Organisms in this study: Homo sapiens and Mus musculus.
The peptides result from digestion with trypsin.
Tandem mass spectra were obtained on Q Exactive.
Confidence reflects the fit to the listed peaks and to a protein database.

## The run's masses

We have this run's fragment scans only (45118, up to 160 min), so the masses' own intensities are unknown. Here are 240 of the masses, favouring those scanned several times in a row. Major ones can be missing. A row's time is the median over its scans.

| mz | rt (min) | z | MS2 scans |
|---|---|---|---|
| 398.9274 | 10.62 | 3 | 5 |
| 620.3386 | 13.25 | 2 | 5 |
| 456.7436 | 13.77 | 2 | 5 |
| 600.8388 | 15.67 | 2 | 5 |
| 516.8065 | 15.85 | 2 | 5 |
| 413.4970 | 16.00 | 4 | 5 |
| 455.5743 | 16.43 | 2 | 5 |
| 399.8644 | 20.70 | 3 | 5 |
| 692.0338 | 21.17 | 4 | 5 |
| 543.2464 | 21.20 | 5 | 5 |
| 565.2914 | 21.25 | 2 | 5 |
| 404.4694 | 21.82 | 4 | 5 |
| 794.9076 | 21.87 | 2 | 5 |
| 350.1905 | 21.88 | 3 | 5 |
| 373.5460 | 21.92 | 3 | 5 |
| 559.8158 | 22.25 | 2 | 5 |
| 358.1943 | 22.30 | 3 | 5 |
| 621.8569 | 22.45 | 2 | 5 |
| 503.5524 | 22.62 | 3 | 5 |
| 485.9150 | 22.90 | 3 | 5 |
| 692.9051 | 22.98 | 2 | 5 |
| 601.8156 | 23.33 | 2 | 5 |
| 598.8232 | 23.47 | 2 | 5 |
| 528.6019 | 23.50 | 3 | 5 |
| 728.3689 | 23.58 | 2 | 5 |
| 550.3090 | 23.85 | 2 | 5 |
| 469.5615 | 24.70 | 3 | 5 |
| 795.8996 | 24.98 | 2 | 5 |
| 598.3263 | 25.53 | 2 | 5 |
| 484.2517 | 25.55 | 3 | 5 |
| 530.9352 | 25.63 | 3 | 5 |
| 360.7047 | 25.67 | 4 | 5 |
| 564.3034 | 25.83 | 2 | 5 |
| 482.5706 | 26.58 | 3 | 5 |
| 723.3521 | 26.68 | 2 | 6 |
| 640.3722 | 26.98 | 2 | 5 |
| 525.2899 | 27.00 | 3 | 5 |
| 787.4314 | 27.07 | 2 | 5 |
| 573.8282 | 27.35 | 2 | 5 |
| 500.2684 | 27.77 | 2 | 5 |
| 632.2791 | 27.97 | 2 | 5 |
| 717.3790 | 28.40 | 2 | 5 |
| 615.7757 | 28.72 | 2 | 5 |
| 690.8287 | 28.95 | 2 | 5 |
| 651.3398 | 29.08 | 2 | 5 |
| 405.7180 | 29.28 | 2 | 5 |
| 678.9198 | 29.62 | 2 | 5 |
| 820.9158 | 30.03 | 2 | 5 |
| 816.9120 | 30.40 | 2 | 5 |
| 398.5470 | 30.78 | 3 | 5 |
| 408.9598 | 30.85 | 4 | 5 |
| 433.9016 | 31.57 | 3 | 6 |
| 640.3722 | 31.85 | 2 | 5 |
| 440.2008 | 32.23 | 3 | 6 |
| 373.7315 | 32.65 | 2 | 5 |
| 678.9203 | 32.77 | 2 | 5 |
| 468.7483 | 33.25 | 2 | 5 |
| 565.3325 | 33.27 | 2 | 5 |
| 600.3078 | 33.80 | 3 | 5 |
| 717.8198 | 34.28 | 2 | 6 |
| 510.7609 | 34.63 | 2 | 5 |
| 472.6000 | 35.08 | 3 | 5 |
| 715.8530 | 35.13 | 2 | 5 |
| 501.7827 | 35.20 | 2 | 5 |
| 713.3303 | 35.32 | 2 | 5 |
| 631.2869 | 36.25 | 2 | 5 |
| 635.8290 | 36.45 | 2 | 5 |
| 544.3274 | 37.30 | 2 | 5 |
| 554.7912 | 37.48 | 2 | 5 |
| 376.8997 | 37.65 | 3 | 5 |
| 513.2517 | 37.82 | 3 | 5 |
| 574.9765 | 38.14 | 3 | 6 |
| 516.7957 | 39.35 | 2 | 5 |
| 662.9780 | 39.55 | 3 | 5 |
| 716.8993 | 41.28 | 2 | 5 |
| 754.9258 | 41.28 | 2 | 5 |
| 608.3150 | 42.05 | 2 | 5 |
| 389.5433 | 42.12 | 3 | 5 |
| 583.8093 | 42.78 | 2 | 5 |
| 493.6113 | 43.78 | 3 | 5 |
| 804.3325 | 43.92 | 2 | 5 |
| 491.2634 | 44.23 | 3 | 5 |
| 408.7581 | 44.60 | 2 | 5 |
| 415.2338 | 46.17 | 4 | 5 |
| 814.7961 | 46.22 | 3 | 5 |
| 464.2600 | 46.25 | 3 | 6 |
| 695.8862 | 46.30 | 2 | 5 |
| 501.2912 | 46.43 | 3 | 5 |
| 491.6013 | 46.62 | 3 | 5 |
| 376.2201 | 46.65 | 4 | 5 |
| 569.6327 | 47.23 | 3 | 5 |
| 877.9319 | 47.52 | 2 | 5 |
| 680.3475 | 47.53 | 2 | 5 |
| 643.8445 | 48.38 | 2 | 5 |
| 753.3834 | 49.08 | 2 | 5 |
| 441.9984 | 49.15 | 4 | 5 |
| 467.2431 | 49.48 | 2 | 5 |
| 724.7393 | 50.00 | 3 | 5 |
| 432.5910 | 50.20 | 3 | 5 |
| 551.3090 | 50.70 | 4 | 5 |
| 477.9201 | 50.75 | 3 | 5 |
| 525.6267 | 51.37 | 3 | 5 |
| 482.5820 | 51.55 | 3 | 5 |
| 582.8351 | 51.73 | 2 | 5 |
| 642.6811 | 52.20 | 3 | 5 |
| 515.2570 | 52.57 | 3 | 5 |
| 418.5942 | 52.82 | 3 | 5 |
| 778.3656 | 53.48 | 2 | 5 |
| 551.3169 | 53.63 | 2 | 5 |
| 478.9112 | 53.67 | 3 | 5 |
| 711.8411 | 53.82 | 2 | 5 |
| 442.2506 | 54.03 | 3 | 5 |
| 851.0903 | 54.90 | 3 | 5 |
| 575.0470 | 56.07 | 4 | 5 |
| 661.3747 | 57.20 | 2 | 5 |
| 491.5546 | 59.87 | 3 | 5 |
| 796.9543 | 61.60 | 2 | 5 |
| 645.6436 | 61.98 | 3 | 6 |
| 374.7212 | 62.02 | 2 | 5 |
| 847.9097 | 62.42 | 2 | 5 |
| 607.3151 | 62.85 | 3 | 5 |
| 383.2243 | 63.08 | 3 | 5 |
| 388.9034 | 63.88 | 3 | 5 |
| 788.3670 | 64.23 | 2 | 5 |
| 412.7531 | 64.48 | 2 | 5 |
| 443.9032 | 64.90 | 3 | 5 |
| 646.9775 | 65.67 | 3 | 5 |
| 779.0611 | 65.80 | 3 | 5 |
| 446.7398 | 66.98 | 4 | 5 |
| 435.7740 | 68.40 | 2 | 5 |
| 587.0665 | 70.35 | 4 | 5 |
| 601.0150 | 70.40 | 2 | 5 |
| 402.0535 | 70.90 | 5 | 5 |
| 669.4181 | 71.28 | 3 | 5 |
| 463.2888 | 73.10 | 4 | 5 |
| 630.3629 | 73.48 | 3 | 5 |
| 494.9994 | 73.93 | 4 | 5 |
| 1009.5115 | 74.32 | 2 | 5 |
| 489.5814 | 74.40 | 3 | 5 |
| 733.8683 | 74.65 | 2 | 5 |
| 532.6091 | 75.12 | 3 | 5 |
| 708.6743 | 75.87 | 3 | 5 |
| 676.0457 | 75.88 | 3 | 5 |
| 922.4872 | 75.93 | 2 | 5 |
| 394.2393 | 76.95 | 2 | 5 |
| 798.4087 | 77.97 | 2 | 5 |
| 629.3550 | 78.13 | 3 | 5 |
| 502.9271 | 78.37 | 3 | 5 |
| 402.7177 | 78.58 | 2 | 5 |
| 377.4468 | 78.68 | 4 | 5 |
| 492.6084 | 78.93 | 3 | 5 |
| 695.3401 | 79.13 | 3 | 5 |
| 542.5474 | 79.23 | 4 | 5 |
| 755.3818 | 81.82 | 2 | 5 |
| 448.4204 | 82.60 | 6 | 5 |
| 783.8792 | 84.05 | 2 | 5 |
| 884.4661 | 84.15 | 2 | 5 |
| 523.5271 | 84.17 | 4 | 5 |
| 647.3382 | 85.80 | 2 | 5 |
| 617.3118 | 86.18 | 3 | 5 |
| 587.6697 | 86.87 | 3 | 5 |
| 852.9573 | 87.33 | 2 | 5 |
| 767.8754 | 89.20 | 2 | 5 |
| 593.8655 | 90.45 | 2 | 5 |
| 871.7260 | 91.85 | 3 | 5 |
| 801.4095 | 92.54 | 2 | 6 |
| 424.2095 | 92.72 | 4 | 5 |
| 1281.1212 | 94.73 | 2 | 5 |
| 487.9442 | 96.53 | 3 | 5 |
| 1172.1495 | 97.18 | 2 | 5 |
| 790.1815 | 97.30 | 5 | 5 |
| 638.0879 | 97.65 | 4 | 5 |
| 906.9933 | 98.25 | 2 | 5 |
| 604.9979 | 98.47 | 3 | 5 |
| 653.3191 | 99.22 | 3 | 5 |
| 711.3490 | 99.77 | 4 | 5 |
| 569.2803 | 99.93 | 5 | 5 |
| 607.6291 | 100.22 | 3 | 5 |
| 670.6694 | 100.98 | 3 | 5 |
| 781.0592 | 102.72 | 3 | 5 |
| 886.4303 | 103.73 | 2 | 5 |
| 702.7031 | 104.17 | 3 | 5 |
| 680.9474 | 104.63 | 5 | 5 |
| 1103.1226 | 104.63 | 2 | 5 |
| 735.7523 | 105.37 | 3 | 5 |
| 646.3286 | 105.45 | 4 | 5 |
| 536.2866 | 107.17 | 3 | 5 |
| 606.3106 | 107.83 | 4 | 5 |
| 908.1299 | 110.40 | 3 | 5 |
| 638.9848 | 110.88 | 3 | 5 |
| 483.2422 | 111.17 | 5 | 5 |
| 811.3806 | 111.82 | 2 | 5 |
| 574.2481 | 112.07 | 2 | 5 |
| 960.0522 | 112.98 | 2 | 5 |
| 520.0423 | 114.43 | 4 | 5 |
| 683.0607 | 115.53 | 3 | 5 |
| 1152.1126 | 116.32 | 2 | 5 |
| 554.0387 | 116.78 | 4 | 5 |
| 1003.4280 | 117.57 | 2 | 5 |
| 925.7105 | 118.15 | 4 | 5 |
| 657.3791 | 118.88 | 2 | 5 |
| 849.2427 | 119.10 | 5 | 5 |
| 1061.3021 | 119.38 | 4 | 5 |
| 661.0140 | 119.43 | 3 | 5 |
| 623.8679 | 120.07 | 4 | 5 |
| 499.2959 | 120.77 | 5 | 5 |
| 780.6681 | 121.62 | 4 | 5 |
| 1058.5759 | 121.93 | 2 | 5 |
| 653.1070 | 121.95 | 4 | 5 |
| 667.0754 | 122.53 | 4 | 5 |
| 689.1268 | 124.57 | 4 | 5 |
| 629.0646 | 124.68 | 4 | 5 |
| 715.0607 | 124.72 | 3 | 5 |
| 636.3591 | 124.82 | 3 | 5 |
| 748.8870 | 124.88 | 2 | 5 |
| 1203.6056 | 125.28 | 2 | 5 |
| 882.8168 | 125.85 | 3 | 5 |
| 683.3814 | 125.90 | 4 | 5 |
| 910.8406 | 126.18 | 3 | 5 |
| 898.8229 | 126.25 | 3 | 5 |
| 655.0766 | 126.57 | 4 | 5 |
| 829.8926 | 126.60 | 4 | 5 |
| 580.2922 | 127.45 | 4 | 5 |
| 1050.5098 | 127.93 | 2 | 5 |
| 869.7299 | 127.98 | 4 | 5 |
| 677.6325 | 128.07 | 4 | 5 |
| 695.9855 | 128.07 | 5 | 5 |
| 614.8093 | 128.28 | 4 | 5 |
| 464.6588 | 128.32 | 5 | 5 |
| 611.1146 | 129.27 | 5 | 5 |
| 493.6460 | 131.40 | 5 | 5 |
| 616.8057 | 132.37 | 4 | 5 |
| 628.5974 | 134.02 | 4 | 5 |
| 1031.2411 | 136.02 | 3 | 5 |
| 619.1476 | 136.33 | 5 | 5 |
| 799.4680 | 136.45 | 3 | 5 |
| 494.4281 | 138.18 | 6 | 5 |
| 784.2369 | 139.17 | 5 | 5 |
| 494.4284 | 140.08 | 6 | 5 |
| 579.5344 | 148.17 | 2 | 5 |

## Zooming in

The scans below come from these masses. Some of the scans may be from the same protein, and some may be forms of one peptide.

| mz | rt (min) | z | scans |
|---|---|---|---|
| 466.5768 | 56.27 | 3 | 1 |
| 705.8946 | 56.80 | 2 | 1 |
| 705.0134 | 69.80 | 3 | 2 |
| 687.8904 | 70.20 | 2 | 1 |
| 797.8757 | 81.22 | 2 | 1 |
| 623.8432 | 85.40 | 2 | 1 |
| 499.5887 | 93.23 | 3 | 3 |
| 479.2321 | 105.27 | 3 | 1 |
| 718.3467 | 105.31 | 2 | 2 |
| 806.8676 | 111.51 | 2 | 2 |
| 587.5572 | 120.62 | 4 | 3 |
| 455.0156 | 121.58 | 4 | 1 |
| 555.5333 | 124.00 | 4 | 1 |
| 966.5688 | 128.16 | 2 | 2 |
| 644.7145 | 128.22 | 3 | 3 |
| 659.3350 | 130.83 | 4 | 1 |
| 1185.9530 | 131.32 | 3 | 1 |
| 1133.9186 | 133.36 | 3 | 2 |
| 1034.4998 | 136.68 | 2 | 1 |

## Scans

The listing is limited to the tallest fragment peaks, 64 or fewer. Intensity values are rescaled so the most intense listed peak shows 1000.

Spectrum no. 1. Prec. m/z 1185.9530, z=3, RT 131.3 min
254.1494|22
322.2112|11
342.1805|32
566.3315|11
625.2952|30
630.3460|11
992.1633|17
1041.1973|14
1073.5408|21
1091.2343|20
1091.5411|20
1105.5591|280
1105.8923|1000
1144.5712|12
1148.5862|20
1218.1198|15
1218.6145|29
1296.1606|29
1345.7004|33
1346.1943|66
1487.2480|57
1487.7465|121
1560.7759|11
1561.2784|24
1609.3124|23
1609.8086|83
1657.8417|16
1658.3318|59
Top hit: LKPPFPADVGVFGC(+57.02)PTTVANVETVAVSPTIC(+57.02)RR
Reliability: probable
Matched peaks:
mz,ion
322.21,b3-17
566.33,b5-17
630.35,y11^2
1105.56,y31^3
1105.89,y31^3 isotope
1144.57,y21^2
1218.12,y22^2
1218.61,y22^2 isotope
1296.16,y24^2
1345.70,y25^2
1346.19,y25^2 isotope
1487.25,y28^2
1487.75,y28^2 isotope
1560.78,y29^2
1561.28,y29^2 isotope
1609.31,y30^2
1609.81,y30^2 isotope
1657.84,y31^2
1658.33,y31^2 isotope

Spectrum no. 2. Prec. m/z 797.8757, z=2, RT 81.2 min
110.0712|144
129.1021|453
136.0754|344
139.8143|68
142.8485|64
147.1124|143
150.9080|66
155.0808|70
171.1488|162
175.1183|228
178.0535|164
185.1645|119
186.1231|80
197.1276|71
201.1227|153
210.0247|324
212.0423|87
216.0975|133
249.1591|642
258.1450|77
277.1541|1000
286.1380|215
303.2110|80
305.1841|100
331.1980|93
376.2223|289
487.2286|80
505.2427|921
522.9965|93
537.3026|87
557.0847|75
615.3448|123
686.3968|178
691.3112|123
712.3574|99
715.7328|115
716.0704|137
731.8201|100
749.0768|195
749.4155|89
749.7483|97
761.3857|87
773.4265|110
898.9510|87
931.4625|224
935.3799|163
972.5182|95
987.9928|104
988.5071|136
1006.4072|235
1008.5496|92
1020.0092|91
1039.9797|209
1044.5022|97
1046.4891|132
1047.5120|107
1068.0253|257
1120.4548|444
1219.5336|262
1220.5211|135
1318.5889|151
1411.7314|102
Top hit: YLVVNADEGEPGTCK
Reliability: confident
Matched peaks:
mz,ion
129.10,y1-18
136.08,imm Y
147.11,y1
155.08,int. PG
249.16,a2
277.15,b2
376.22,b3
487.23,y5-18
505.24,y5
691.31,y7
935.38,y9
1006.41,y10
1120.45,y11
1219.53,y12
1318.59,y13

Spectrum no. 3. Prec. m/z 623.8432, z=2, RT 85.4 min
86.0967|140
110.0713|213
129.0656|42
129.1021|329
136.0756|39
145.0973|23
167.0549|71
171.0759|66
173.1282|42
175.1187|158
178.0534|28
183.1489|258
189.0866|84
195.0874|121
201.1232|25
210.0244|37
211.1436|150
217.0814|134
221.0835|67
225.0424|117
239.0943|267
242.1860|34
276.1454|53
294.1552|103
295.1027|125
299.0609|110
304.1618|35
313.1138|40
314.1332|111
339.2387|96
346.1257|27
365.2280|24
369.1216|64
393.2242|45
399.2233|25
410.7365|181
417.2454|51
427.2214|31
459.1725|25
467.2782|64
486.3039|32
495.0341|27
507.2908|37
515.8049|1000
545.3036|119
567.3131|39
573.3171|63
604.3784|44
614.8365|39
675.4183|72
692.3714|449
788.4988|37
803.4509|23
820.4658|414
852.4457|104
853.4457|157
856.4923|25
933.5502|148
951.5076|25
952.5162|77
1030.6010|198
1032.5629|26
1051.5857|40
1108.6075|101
Top hit: TDPLKFQIER
Reliability: confident
Matched peaks:
mz,ion
86.10,imm L/I
175.12,y1
183.15,int. PL-28
189.09,a2
211.14,int. PL
217.08,b2
242.19,int. LK
304.16,y2
314.13,b3
339.24,int. PLK
399.22,a4
410.74,y6^2
417.25,y3
427.22,b4
467.28,y7^2
486.30,int. PLKF
507.29,y8-17^2
515.80,y8^2
545.30,y4
573.32,y9^2
614.84,prec-18^2
692.37,y5
820.47,y6
933.55,y7
1030.60,y8

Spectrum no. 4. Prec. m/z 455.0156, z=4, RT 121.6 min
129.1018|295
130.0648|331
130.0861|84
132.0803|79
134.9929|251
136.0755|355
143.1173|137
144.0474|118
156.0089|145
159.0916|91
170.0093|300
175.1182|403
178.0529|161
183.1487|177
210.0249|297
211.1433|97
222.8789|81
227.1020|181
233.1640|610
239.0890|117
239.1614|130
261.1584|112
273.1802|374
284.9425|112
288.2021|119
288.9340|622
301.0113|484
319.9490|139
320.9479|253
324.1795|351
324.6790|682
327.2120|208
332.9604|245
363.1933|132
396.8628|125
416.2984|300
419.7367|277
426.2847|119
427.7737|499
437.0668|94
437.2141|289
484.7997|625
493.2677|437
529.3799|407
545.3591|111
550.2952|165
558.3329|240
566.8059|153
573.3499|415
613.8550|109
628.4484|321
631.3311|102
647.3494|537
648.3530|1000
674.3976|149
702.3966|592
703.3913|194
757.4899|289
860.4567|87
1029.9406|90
Top hit: AVRVFEFGGPEVLKLR
Reliability: confident
Matched peaks:
mz,ion
143.12,a2
175.12,y1
288.20,y2
327.21,b3
416.30,y3
426.28,b4
427.77,y7^2
484.80,y9^2
529.38,y4
558.33,y10^2
573.35,b5
613.86,y11-18^2
628.45,y5
674.40,a6
702.40,b6
757.49,y6

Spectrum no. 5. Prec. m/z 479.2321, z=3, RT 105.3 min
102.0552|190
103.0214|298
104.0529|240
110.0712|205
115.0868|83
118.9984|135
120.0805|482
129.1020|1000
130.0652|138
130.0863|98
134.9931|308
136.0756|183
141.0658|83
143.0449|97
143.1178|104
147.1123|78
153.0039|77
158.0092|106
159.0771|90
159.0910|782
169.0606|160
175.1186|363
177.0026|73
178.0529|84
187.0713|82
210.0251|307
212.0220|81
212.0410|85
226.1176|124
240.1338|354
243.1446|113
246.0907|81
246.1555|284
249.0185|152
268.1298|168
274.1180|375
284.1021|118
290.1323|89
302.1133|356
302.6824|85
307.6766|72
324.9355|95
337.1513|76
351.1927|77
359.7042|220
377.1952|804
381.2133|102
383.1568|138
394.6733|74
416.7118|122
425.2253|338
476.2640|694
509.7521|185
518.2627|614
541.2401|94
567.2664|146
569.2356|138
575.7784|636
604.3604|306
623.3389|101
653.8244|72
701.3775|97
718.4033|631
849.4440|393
Top hit: EGVDWMNKVMAR
Reliability: confident
Matched peaks:
mz,ion
102.06,a1
104.05,imm M
159.08,a2
159.09,imm W
169.06,b2-18
175.12,y1
187.07,b2
243.14,int. NK
246.09,int. MN
246.16,y2
268.13,b3-18
274.12,int. DW-28
302.11,int. DW
302.68,y5^2
351.19,y6-17^2
359.70,y6^2
377.20,y3
383.16,b4-18
416.71,y7-17^2
425.23,y7^2
476.26,y4
509.75,y8-17^2
518.26,y8^2
567.27,y9-17^2
569.24,b5-18
575.78,y9^2
604.36,y5
653.82,y11^2
701.38,y6-17
718.40,y6
849.44,y7

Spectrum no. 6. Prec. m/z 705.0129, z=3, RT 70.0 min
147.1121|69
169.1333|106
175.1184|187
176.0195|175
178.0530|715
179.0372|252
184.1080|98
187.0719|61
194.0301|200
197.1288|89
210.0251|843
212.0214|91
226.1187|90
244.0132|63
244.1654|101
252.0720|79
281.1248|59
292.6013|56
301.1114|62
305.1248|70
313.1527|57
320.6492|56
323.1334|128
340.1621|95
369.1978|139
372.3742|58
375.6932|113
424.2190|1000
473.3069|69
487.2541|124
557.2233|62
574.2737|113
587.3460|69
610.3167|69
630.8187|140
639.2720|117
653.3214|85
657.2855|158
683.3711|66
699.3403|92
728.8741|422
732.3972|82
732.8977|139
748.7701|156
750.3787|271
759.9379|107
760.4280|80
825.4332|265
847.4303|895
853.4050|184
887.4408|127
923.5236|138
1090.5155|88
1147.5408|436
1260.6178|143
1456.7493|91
Top hit: NPQSTEPVLGGGEPPFHGHR
Reliability: confident
Matched peaks:
mz,ion
169.13,int. PV-28
175.12,y1
184.11,a2
187.07,int. GE
197.13,int. PV
226.12,int. PQ
301.11,int. GGGE
313.15,int. PQS
323.13,b3-17
340.16,b3
369.20,y3
375.69,y6^2
424.22,y7^2
574.27,y11^2
630.82,y12^2
639.27,b6-18
653.32,y5
657.29,b6
699.34,prec-17^3
728.87,y14^2
750.38,y6
847.43,y7
853.41,b8
887.44,y17^2
1090.52,y10
1147.54,y11
1260.62,y12
1456.75,y14

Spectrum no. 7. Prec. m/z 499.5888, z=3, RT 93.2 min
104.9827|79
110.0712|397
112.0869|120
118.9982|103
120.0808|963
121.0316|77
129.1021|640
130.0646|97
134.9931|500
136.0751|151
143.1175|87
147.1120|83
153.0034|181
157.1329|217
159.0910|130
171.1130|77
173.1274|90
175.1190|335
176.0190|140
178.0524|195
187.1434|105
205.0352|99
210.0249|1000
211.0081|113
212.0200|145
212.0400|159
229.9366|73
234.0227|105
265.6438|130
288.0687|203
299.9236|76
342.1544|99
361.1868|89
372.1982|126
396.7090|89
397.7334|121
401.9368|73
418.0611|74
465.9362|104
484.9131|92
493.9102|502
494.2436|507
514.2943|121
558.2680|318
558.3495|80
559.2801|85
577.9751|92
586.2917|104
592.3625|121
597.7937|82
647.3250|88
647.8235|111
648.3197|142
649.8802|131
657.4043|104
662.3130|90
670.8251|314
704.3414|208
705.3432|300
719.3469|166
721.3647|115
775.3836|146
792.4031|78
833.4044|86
Top hit: RGGTWFAGFGRER
Reliability: confident
Matched peaks:
mz,ion
112.09,imm R-17
120.08,imm F
159.09,imm W
175.12,y1
361.19,y6^2
372.20,b4
396.71,y7^2
493.91,prec-17^3
494.24,prec-17^3 isotope
558.27,b5
647.33,y5-17
662.31,y12-17^2
670.83,y12^2
704.34,y6-17
705.34,b6
721.36,y6
775.38,y7-17
792.40,y7
833.40,b8

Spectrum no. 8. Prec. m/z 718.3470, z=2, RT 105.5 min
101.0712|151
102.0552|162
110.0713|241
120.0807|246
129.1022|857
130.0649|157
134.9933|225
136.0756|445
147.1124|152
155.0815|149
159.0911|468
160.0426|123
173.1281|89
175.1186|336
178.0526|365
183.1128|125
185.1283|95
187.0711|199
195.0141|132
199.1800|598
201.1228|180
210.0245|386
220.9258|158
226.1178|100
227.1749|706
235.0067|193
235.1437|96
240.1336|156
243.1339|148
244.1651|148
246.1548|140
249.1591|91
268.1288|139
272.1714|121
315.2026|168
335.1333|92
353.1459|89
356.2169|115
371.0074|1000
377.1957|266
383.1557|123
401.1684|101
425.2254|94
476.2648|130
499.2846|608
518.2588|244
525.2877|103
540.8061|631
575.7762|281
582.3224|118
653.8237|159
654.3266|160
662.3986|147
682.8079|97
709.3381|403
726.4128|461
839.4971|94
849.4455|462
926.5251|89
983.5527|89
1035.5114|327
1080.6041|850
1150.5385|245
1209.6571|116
Same neutral mass as scan 5, in a different charge state and at about the same time. The peaks in common include that scan's y2, y3, y4, y7, y7^2, y8^2, y9^2 and y11^2.
Top hit: EGVDWMNKVMAR
Reliability: confident
Matched peaks:
mz,ion
102.06,a1
159.09,imm W
175.12,y1
187.07,b2
246.15,y2
268.13,b3-18
377.20,y3
383.16,b4-18
401.17,b4
425.23,y7^2
476.26,y4
518.26,y8^2
575.78,y9^2
653.82,y11^2
654.33,y11^2 isotope
709.34,prec-18^2
849.45,y7
1035.51,y8
1150.54,y9
Probable co-eluting peptide: LLEPGSLGGIPSPAK (2+), giving y1 147.11, b2 227.17, y3 315.20, b3 356.22, y5 499.28, y8 726.41, y9 839.50, y10 926.53, y11 983.55, y12 1080.60

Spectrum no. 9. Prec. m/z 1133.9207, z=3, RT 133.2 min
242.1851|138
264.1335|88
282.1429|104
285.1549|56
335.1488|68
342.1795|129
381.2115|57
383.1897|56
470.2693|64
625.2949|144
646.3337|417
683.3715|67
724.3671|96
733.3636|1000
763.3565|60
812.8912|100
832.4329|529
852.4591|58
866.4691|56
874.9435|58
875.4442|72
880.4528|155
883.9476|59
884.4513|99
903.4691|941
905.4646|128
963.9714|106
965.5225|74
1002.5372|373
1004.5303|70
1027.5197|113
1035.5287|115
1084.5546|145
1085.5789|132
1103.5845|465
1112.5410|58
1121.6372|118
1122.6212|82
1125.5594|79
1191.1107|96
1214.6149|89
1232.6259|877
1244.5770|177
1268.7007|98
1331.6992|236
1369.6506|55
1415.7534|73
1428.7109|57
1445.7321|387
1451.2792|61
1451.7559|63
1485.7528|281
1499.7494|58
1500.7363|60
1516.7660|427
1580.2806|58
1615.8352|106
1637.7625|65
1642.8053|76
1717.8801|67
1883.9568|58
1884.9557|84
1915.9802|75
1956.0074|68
Top hit: LKPPFPADVGVFGC(+57.02)PTTVANVETVAVSPTIC(+57.02)R
Reliability: confident
Matched peaks:
mz,ion
242.19,b2
285.15,int. VAN
335.15,y2
342.18,int. PPF
383.19,int. PADV
625.29,int. PPFPAD
646.33,y5
733.36,y6
832.43,y7
866.47,b8
883.95,b17-18^2
884.45,b17-17^2
903.47,y8
1002.54,y9
1084.55,b21^2
1085.58,y10-18
1103.58,y10
1121.64,b11
1214.61,y11-18
1232.63,y11
1268.70,b12
1331.70,y12
1428.71,y13-17
1445.73,y13
1485.75,b14
1499.75,y14-17
1516.77,y14
1615.84,y15
1883.96,b18
1884.96,b18 isotope

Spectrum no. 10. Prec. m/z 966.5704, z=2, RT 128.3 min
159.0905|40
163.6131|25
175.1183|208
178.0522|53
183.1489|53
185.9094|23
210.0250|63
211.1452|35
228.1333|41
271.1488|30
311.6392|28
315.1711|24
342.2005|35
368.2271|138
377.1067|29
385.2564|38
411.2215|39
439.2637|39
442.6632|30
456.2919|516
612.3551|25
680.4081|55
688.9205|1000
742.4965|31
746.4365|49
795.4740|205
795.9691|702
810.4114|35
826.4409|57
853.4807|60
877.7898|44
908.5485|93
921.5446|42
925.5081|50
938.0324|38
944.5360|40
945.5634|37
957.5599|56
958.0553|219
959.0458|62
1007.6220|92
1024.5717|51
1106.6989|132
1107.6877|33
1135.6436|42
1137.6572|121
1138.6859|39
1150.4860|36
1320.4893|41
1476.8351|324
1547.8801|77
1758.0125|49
Top hit: LLDVDNRVVLPIEAPIR
Reliability: confident
Matched peaks:
mz,ion
175.12,y1
183.15,int. LP-28
211.15,int. LP
271.15,int. NR
342.20,b3
368.23,y3-17
385.26,y3
411.22,int. PIEA
439.26,y4-17
456.29,y4
680.41,y6-18
688.92,y12^2
746.44,y13^2
795.47,y7
795.97,y14^2
826.44,b7
853.48,y15^2
908.55,y8
925.51,b8
957.56,prec-18^2
958.06,prec-17^2
1007.62,y9
1024.57,b9
1106.70,y10
1137.66,b10
1476.84,b13
1547.88,b14
1758.01,b16

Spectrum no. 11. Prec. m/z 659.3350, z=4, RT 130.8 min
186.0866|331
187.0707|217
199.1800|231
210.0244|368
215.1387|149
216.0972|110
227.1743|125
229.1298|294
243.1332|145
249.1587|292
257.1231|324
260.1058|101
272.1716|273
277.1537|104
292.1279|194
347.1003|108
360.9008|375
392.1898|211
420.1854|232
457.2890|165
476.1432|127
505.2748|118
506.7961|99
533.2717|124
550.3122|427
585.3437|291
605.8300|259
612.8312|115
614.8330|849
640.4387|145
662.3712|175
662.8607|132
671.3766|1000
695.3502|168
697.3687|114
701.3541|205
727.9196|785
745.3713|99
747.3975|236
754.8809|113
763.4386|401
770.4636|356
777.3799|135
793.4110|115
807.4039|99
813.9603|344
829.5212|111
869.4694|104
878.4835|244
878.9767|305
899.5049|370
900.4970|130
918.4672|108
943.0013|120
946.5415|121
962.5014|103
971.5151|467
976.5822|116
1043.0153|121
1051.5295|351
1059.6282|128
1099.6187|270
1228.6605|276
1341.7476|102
Top hit: GAGAYIC(+57.02)GEETALIESIEGKQGKPR
Reliability: confident
Matched peaks:
mz,ion
186.09,b3
187.07,int. GE
199.18,int. LI-28
215.14,int. IE-28
227.17,int. LI
229.13,a4
243.13,int. IE
249.16,int. YI-28
257.12,b4
272.17,y2
277.15,int. YI
292.13,int. GAY
347.10,int. C(+57.02)GE
392.19,a5
420.19,b5
457.29,y4
476.14,int. C(+57.02)GEE
505.27,a6
506.80,y9^2
533.27,b6
550.31,y10^2
585.34,y5
605.83,y11-18^2
614.83,y11^2
662.37,y12-18^2
662.86,y12-17^2
671.38,y12^2
701.35,y19^3
727.92,y13^2
763.44,y14^2
770.46,y7
793.41,y21^3
813.96,y15^2
869.47,y16-18^2
878.48,y16^2
899.50,y8
943.00,y17^2
962.50,y18-18^2
971.52,y18^2
1043.02,y19-17^2
1051.53,y19^2
1099.62,y10
1228.66,y11
1341.75,y12

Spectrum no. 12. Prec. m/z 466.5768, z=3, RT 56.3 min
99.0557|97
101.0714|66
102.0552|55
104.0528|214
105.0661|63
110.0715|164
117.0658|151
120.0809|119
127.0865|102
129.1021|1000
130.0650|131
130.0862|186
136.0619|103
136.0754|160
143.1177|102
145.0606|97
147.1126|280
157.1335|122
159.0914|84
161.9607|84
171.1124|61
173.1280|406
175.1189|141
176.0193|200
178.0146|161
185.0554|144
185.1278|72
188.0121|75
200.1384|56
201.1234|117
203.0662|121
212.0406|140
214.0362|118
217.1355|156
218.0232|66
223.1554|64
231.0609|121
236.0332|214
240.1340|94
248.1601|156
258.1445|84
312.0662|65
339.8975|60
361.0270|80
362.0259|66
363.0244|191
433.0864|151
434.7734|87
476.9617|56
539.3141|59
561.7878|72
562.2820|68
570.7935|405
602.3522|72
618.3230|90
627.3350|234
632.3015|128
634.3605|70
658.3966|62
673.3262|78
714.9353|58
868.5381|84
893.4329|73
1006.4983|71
Top hit: GSLSRGDWYKTK
Reliability: confident
Matched peaks:
mz,ion
117.07,a2
129.10,y1-18
130.09,y1-17
136.08,imm Y
145.06,b2
147.11,y1
159.09,imm W
240.13,b3-18
248.16,y2
258.14,b3
539.31,y4
561.79,y9-18^2
562.28,y9-17^2
570.79,y9^2
618.32,y10-18^2
627.34,y10^2
673.33,b7

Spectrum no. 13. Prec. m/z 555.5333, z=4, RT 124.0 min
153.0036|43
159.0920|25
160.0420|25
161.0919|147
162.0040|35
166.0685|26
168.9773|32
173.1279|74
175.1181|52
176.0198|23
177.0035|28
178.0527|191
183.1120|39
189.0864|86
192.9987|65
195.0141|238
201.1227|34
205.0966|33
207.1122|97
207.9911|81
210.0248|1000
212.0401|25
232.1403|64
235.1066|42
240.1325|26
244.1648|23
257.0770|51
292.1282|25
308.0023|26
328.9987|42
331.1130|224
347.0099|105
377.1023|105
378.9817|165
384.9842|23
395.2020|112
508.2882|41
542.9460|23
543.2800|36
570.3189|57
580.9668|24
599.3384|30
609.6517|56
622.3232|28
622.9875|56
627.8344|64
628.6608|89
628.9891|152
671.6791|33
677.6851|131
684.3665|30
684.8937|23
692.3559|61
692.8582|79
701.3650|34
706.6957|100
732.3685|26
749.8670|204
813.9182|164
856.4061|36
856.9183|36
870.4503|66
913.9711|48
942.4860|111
Top hit: TSFGSLKDEDRIFTNLYGR
Reliability: confident
Matched peaks:
mz,ion
161.09,a2
175.12,y1
189.09,b2
232.14,y2
292.13,int. SFG
395.20,y3
508.29,y4
542.95,y13^3
543.28,y13^3 isotope
570.32,y9^2
609.65,y15^3
622.32,y5
627.83,y10^2
628.66,y16^3
677.69,y17^3
692.36,y11^2
692.86,y11^2 isotope
706.70,y18^3
749.87,y12^2
813.92,y13^2
856.41,b15^2
870.45,y7
913.97,y15^2
942.49,y16^2

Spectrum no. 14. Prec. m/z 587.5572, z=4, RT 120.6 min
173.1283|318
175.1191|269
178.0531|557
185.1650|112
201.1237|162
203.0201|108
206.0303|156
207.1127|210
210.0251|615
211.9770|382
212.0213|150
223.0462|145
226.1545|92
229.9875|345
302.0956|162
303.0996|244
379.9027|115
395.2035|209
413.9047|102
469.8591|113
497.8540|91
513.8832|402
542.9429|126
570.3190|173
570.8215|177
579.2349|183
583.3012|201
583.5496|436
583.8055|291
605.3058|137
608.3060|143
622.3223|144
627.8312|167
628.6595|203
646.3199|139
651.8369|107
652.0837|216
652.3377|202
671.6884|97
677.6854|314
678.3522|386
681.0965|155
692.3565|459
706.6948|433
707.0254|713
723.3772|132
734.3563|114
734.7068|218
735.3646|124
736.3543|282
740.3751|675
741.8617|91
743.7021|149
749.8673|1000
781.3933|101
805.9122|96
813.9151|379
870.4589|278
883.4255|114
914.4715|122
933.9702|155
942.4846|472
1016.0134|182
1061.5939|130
Compared with scan 13, this peptide measures about 128.10 Da heavier. Recurring here: that scan's y11^2, y12^2, y13^2, y13^3, y16^2, y16^3, y17^3 and y18^3.
Top hit: KTSFGSLKDEDRIFTNLYGR
Reliability: confident
Matched peaks:
mz,ion
173.13,int. SL-28
175.12,y1
201.12,int. SL
395.20,y3
542.94,y13^3
570.32,y9^2
570.82,y9^2 isotope
583.30,prec-17^4
583.55,prec-17^4 isotope
583.81,prec-17^4 2nd isotope
605.31,y5-17
608.31,b6
622.32,y5
627.83,y10^2
628.66,y16^3
677.69,y17^3
692.36,y11^2
706.69,y18^3
707.03,y18^3 isotope
723.38,y6
740.38,y19^3
749.87,y12^2
813.92,y13^2
870.46,y7
933.97,y16-17^2
942.48,y16^2
1016.01,y17^2

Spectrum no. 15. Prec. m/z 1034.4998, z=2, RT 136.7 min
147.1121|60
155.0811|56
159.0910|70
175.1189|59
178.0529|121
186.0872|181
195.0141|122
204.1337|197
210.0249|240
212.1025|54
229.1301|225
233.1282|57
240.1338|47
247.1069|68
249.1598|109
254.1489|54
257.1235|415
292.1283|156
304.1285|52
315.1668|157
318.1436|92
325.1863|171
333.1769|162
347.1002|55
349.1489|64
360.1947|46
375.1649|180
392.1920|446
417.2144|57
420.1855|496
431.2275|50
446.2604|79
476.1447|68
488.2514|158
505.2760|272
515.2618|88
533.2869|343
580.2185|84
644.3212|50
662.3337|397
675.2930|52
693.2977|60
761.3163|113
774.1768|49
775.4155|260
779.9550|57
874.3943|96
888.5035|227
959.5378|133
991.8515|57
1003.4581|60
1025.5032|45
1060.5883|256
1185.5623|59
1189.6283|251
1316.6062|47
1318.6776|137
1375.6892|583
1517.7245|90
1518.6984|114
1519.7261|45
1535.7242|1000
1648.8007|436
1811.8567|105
Relative to scan 11, this peptide measures about 566.33 Da lighter. The peaks in common include scan 11's b3, b4 and b5. Shifted by that mass: that scan's y7 to 204.13 (y2 here), y8 to 333.18 (y3 here), y10 to 533.29 (y5 here), y11 to 662.33 (y6 here), y12 to 775.42 (y7 here).
Top hit: GAGAYIC(+57.02)GEETALIESIEGK
Reliability: confident
Matched peaks:
mz,ion
147.11,y1
186.09,b3
204.13,y2
229.13,a4
257.12,b4
292.13,int. GAY
315.17,y3-18
333.18,y3
347.10,int. C(+57.02)GE
392.19,a5
420.19,b5
446.26,y4
476.14,int. C(+57.02)GEE
515.26,b6-18
533.29,y5
644.32,y6-18
662.33,y6
675.29,b7-18
693.30,b7
775.42,y7
888.50,y8
959.54,y9
1025.50,prec-18^2
1060.59,y10
1189.63,y11
1318.68,y12
1375.69,y13
1517.72,y14-18
1518.70,y14-17
1648.80,y15
1811.86,y16

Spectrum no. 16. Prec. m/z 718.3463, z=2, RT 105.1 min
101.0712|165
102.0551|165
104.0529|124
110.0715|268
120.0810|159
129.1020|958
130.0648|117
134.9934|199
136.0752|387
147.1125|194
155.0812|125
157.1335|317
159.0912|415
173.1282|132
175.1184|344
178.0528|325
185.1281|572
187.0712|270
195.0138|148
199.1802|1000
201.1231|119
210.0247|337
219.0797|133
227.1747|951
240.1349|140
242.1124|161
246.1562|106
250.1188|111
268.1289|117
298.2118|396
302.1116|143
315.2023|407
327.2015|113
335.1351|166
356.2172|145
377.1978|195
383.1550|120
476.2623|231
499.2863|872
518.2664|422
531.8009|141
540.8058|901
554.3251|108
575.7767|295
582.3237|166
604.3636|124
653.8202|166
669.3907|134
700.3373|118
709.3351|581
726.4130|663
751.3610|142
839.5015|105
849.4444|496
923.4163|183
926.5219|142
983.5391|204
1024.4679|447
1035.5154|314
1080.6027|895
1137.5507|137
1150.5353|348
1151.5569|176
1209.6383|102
The same precursor as scan 8 and at about the same time. Recurring here: that scan's y3, y4, y7, y8, y8^2, y9, y9^2 and y11^2.
Top hit: EGVDWMNKVMAR
Reliability: confident
Matched peaks:
mz,ion
102.06,a1
104.05,imm M
159.09,imm W
175.12,y1
187.07,b2
246.16,y2
268.13,b3-18
377.20,y3
383.16,b4-18
476.26,y4
518.27,y8^2
575.78,y9^2
604.36,y5
653.82,y11^2
709.34,prec-18^2
849.44,y7
1035.52,y8
1150.54,y9
Probable co-eluting peptide: LLEPGSLGGIPSPAK (2+), giving y1 147.11, b2 227.17, y3 315.20, b3 356.22, y5 499.29, y7 669.39, y8 726.41, y9 839.50, y12 1080.60, y13 1209.64

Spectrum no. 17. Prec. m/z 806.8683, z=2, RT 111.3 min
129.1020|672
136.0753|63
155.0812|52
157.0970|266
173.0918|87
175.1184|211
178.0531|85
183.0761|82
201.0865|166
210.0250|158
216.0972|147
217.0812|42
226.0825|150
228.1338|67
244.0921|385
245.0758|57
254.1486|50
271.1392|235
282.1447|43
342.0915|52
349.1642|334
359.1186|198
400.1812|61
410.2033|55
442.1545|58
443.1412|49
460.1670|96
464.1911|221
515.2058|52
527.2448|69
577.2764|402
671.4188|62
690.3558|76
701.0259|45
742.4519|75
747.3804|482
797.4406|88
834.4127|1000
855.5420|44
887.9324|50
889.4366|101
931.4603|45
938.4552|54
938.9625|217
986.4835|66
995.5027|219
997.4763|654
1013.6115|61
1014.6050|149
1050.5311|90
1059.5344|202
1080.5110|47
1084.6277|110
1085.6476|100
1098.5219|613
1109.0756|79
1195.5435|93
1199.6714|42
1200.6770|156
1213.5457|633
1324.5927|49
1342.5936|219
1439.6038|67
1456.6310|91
Top hit: GVNEDTYSGILDCAR
Reliability: confident
Matched peaks:
mz,ion
129.10,a2
136.08,imm Y
157.10,b2
175.12,y1
216.10,int. NE-28
217.08,int. DT
226.08,int. NE-18
244.09,int. NE
245.08,int. ED
271.14,b3
349.16,y3
359.12,int. NED
400.18,b4
460.17,int. NEDT
464.19,y4
515.21,b5
577.28,y5
690.36,y6
747.38,y7
834.41,y8
997.48,y9
1080.51,y10-18
1098.52,y10
1195.54,y11-18
1213.55,y11
1324.59,y12-18
1342.59,y12
1439.60,y13-17
1456.63,y13

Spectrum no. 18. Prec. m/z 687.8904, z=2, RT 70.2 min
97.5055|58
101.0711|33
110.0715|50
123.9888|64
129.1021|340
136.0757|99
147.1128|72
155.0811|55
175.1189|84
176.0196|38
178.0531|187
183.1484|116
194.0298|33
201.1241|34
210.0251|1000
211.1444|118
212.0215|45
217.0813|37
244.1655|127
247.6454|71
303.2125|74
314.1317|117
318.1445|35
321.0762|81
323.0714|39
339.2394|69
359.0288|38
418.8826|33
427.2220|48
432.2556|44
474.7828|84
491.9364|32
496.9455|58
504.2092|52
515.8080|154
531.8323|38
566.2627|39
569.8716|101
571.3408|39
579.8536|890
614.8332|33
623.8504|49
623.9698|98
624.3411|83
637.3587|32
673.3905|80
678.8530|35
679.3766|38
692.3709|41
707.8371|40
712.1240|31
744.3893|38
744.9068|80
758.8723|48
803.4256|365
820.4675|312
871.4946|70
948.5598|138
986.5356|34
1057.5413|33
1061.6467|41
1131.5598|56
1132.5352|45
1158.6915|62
Relative to scan 3, the neutral mass is about 128.09 Da heavier. The peaks in common include that scan's b2, b3 and b4. Moved by the same mass: scan 3's y1 to 303.21 (y2 here), y2 to 432.26 (y3 here), y4 to 673.39 (y5 here), y5 to 820.47 (y6 here), y6 to 948.56 (y7 here).
Top hit: TDPLKFQIERK
Reliability: confident
Matched peaks:
mz,ion
101.07,imm Q
129.10,y1-18
147.11,y1
217.08,b2
303.21,y2
314.13,b3
339.24,int. PLK
427.22,b4
432.26,y3
474.78,y7^2
571.34,y9-17^2
579.85,y9^2
614.83,b10^2
637.36,y10^2
673.39,y5
679.38,prec-17^2
803.43,y6-17
820.47,y6
948.56,y7
1061.65,y8
1158.69,y9

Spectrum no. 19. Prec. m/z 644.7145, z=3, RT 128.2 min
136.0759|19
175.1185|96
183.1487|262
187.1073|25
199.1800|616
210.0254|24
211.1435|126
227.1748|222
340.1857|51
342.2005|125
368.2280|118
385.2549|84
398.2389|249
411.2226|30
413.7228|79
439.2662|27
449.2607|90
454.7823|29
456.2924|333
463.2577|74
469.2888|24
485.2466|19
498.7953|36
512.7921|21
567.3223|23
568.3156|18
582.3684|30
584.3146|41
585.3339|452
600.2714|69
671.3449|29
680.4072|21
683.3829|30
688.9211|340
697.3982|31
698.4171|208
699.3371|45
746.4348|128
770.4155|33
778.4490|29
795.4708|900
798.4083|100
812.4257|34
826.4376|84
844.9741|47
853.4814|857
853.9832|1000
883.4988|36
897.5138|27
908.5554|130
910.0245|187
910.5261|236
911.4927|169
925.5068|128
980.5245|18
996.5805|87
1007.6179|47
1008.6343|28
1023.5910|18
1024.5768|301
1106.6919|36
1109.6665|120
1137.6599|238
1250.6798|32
The same neutral mass as scan 10, in a different charge state and at about the same time. The peaks in common include scan 10's y4, y7, y8, y9, y10, y12^2, y13^2 and y15^2.
Top hit: LLDVDNRVVLPIEAPIR
Reliability: confident
Matched peaks:
mz,ion
175.12,y1
183.15,int. LP-28
199.18,a2
211.14,int. LP
227.17,b2
340.19,int. PIE
342.20,b3
368.23,y3-17
385.25,y3
398.24,y7^2
411.22,int. PIEA
413.72,b7^2
439.27,y4-17
454.78,y8^2
456.29,y4
463.26,b8^2
469.29,int. NRVV
485.25,int. VDNR
512.79,b9^2
567.32,y5-18
585.33,y5
680.41,y6-18
688.92,y12^2
698.42,y6
746.43,y13^2
778.45,y7-17
795.47,y7
826.44,b7
844.97,y15-17^2
853.48,y15^2
853.98,y15^2 isotope
897.51,a8
908.56,y8
910.02,y16^2
910.53,y16^2 isotope
925.51,b8
996.58,a9
1007.62,y9
1024.58,b9
1106.69,y10
1109.67,a10
1137.66,b10

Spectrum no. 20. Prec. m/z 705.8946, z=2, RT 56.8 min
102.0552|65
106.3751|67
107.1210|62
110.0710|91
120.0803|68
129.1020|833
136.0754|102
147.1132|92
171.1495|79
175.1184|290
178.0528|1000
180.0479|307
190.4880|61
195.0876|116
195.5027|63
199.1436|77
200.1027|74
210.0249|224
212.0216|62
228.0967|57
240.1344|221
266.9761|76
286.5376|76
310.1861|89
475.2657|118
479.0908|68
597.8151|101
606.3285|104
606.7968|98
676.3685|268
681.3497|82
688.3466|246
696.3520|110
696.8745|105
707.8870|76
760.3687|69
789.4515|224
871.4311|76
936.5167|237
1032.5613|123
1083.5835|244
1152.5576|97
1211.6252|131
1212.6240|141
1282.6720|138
Top hit: KAQFFLGTTNKR
Reliability: confident
Matched peaks:
mz,ion
120.08,imm F
175.12,y1
310.19,b3-18
475.27,b4
597.82,y10-17^2
606.33,y10^2
676.37,y6
696.87,prec-18^2
789.45,y7
936.52,y8
1083.58,y9
1211.63,y10
1212.62,y10 isotope
1282.67,y11

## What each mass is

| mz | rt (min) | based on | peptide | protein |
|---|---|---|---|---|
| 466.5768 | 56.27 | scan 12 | GSLSRGDWYKTK | NDUFV1 |
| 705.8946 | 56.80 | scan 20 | KAQFFLGTTNKR | ARMC1 |
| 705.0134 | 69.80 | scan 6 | NPQSTEPVLGGGEPPFHGHR | HDHD5 |
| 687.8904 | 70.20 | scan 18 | TDPLKFQIERK | MRPL19 |
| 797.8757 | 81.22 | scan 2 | YLVVNADEGEPGTCK | NDUFV1 |
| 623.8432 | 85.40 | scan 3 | TDPLKFQIER | MRPL19 |
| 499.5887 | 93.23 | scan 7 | RGGTWFAGFGRER | NDUFV1 |
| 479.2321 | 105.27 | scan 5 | EGVDWMNKVMAR | NDUFV1 |
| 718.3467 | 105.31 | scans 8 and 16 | EGVDWMNKVMAR | NDUFV1 |
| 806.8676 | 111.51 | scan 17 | GVNEDTYSGILDCAR | SLC25A22 |
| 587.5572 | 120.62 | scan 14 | KTSFGSLKDEDRIFTNLYGR | NDUFV1 |
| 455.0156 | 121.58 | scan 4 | AVRVFEFGGPEVLKLR | CRYZ |
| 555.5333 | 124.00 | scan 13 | TSFGSLKDEDRIFTNLYGR | NDUFV1 |
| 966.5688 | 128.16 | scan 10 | LLDVDNRVVLPIEAPIR | MT-CO2 |
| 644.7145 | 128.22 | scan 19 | LLDVDNRVVLPIEAPIR | MT-CO2 |
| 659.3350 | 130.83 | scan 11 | GAGAYIC(+57.02)GEETALIESIEGKQGKPR | NDUFV1 |
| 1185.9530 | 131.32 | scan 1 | LKPPFPADVGVFGC(+57.02)PTTVANVETVAVSPTIC(+57.02)RR | NDUFV1 |
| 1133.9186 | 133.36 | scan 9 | LKPPFPADVGVFGC(+57.02)PTTVANVETVAVSPTIC(+57.02)R | NDUFV1 |
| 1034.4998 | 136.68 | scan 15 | GAGAYIC(+57.02)GEETALIESIEGK | NDUFV1 |

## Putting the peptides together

- Scans 1, 2, 5, 7, 8, 9, 11, 12, 13, 14, 15 and 16: 10 peptides of NADH dehydrogenase [ubiquinone] flavoprotein 1, mitochondrial (NDUFV1, P49821). These scans cover residues 29-48, 55-66, 112-126, 200-269 and 387-398 of its 464 residues.
- Scans 3 and 18: 2 peptides of Large ribosomal subunit protein bL19m (MRPL19, P49406). These scans cover residues 87-97 of its 292 residues.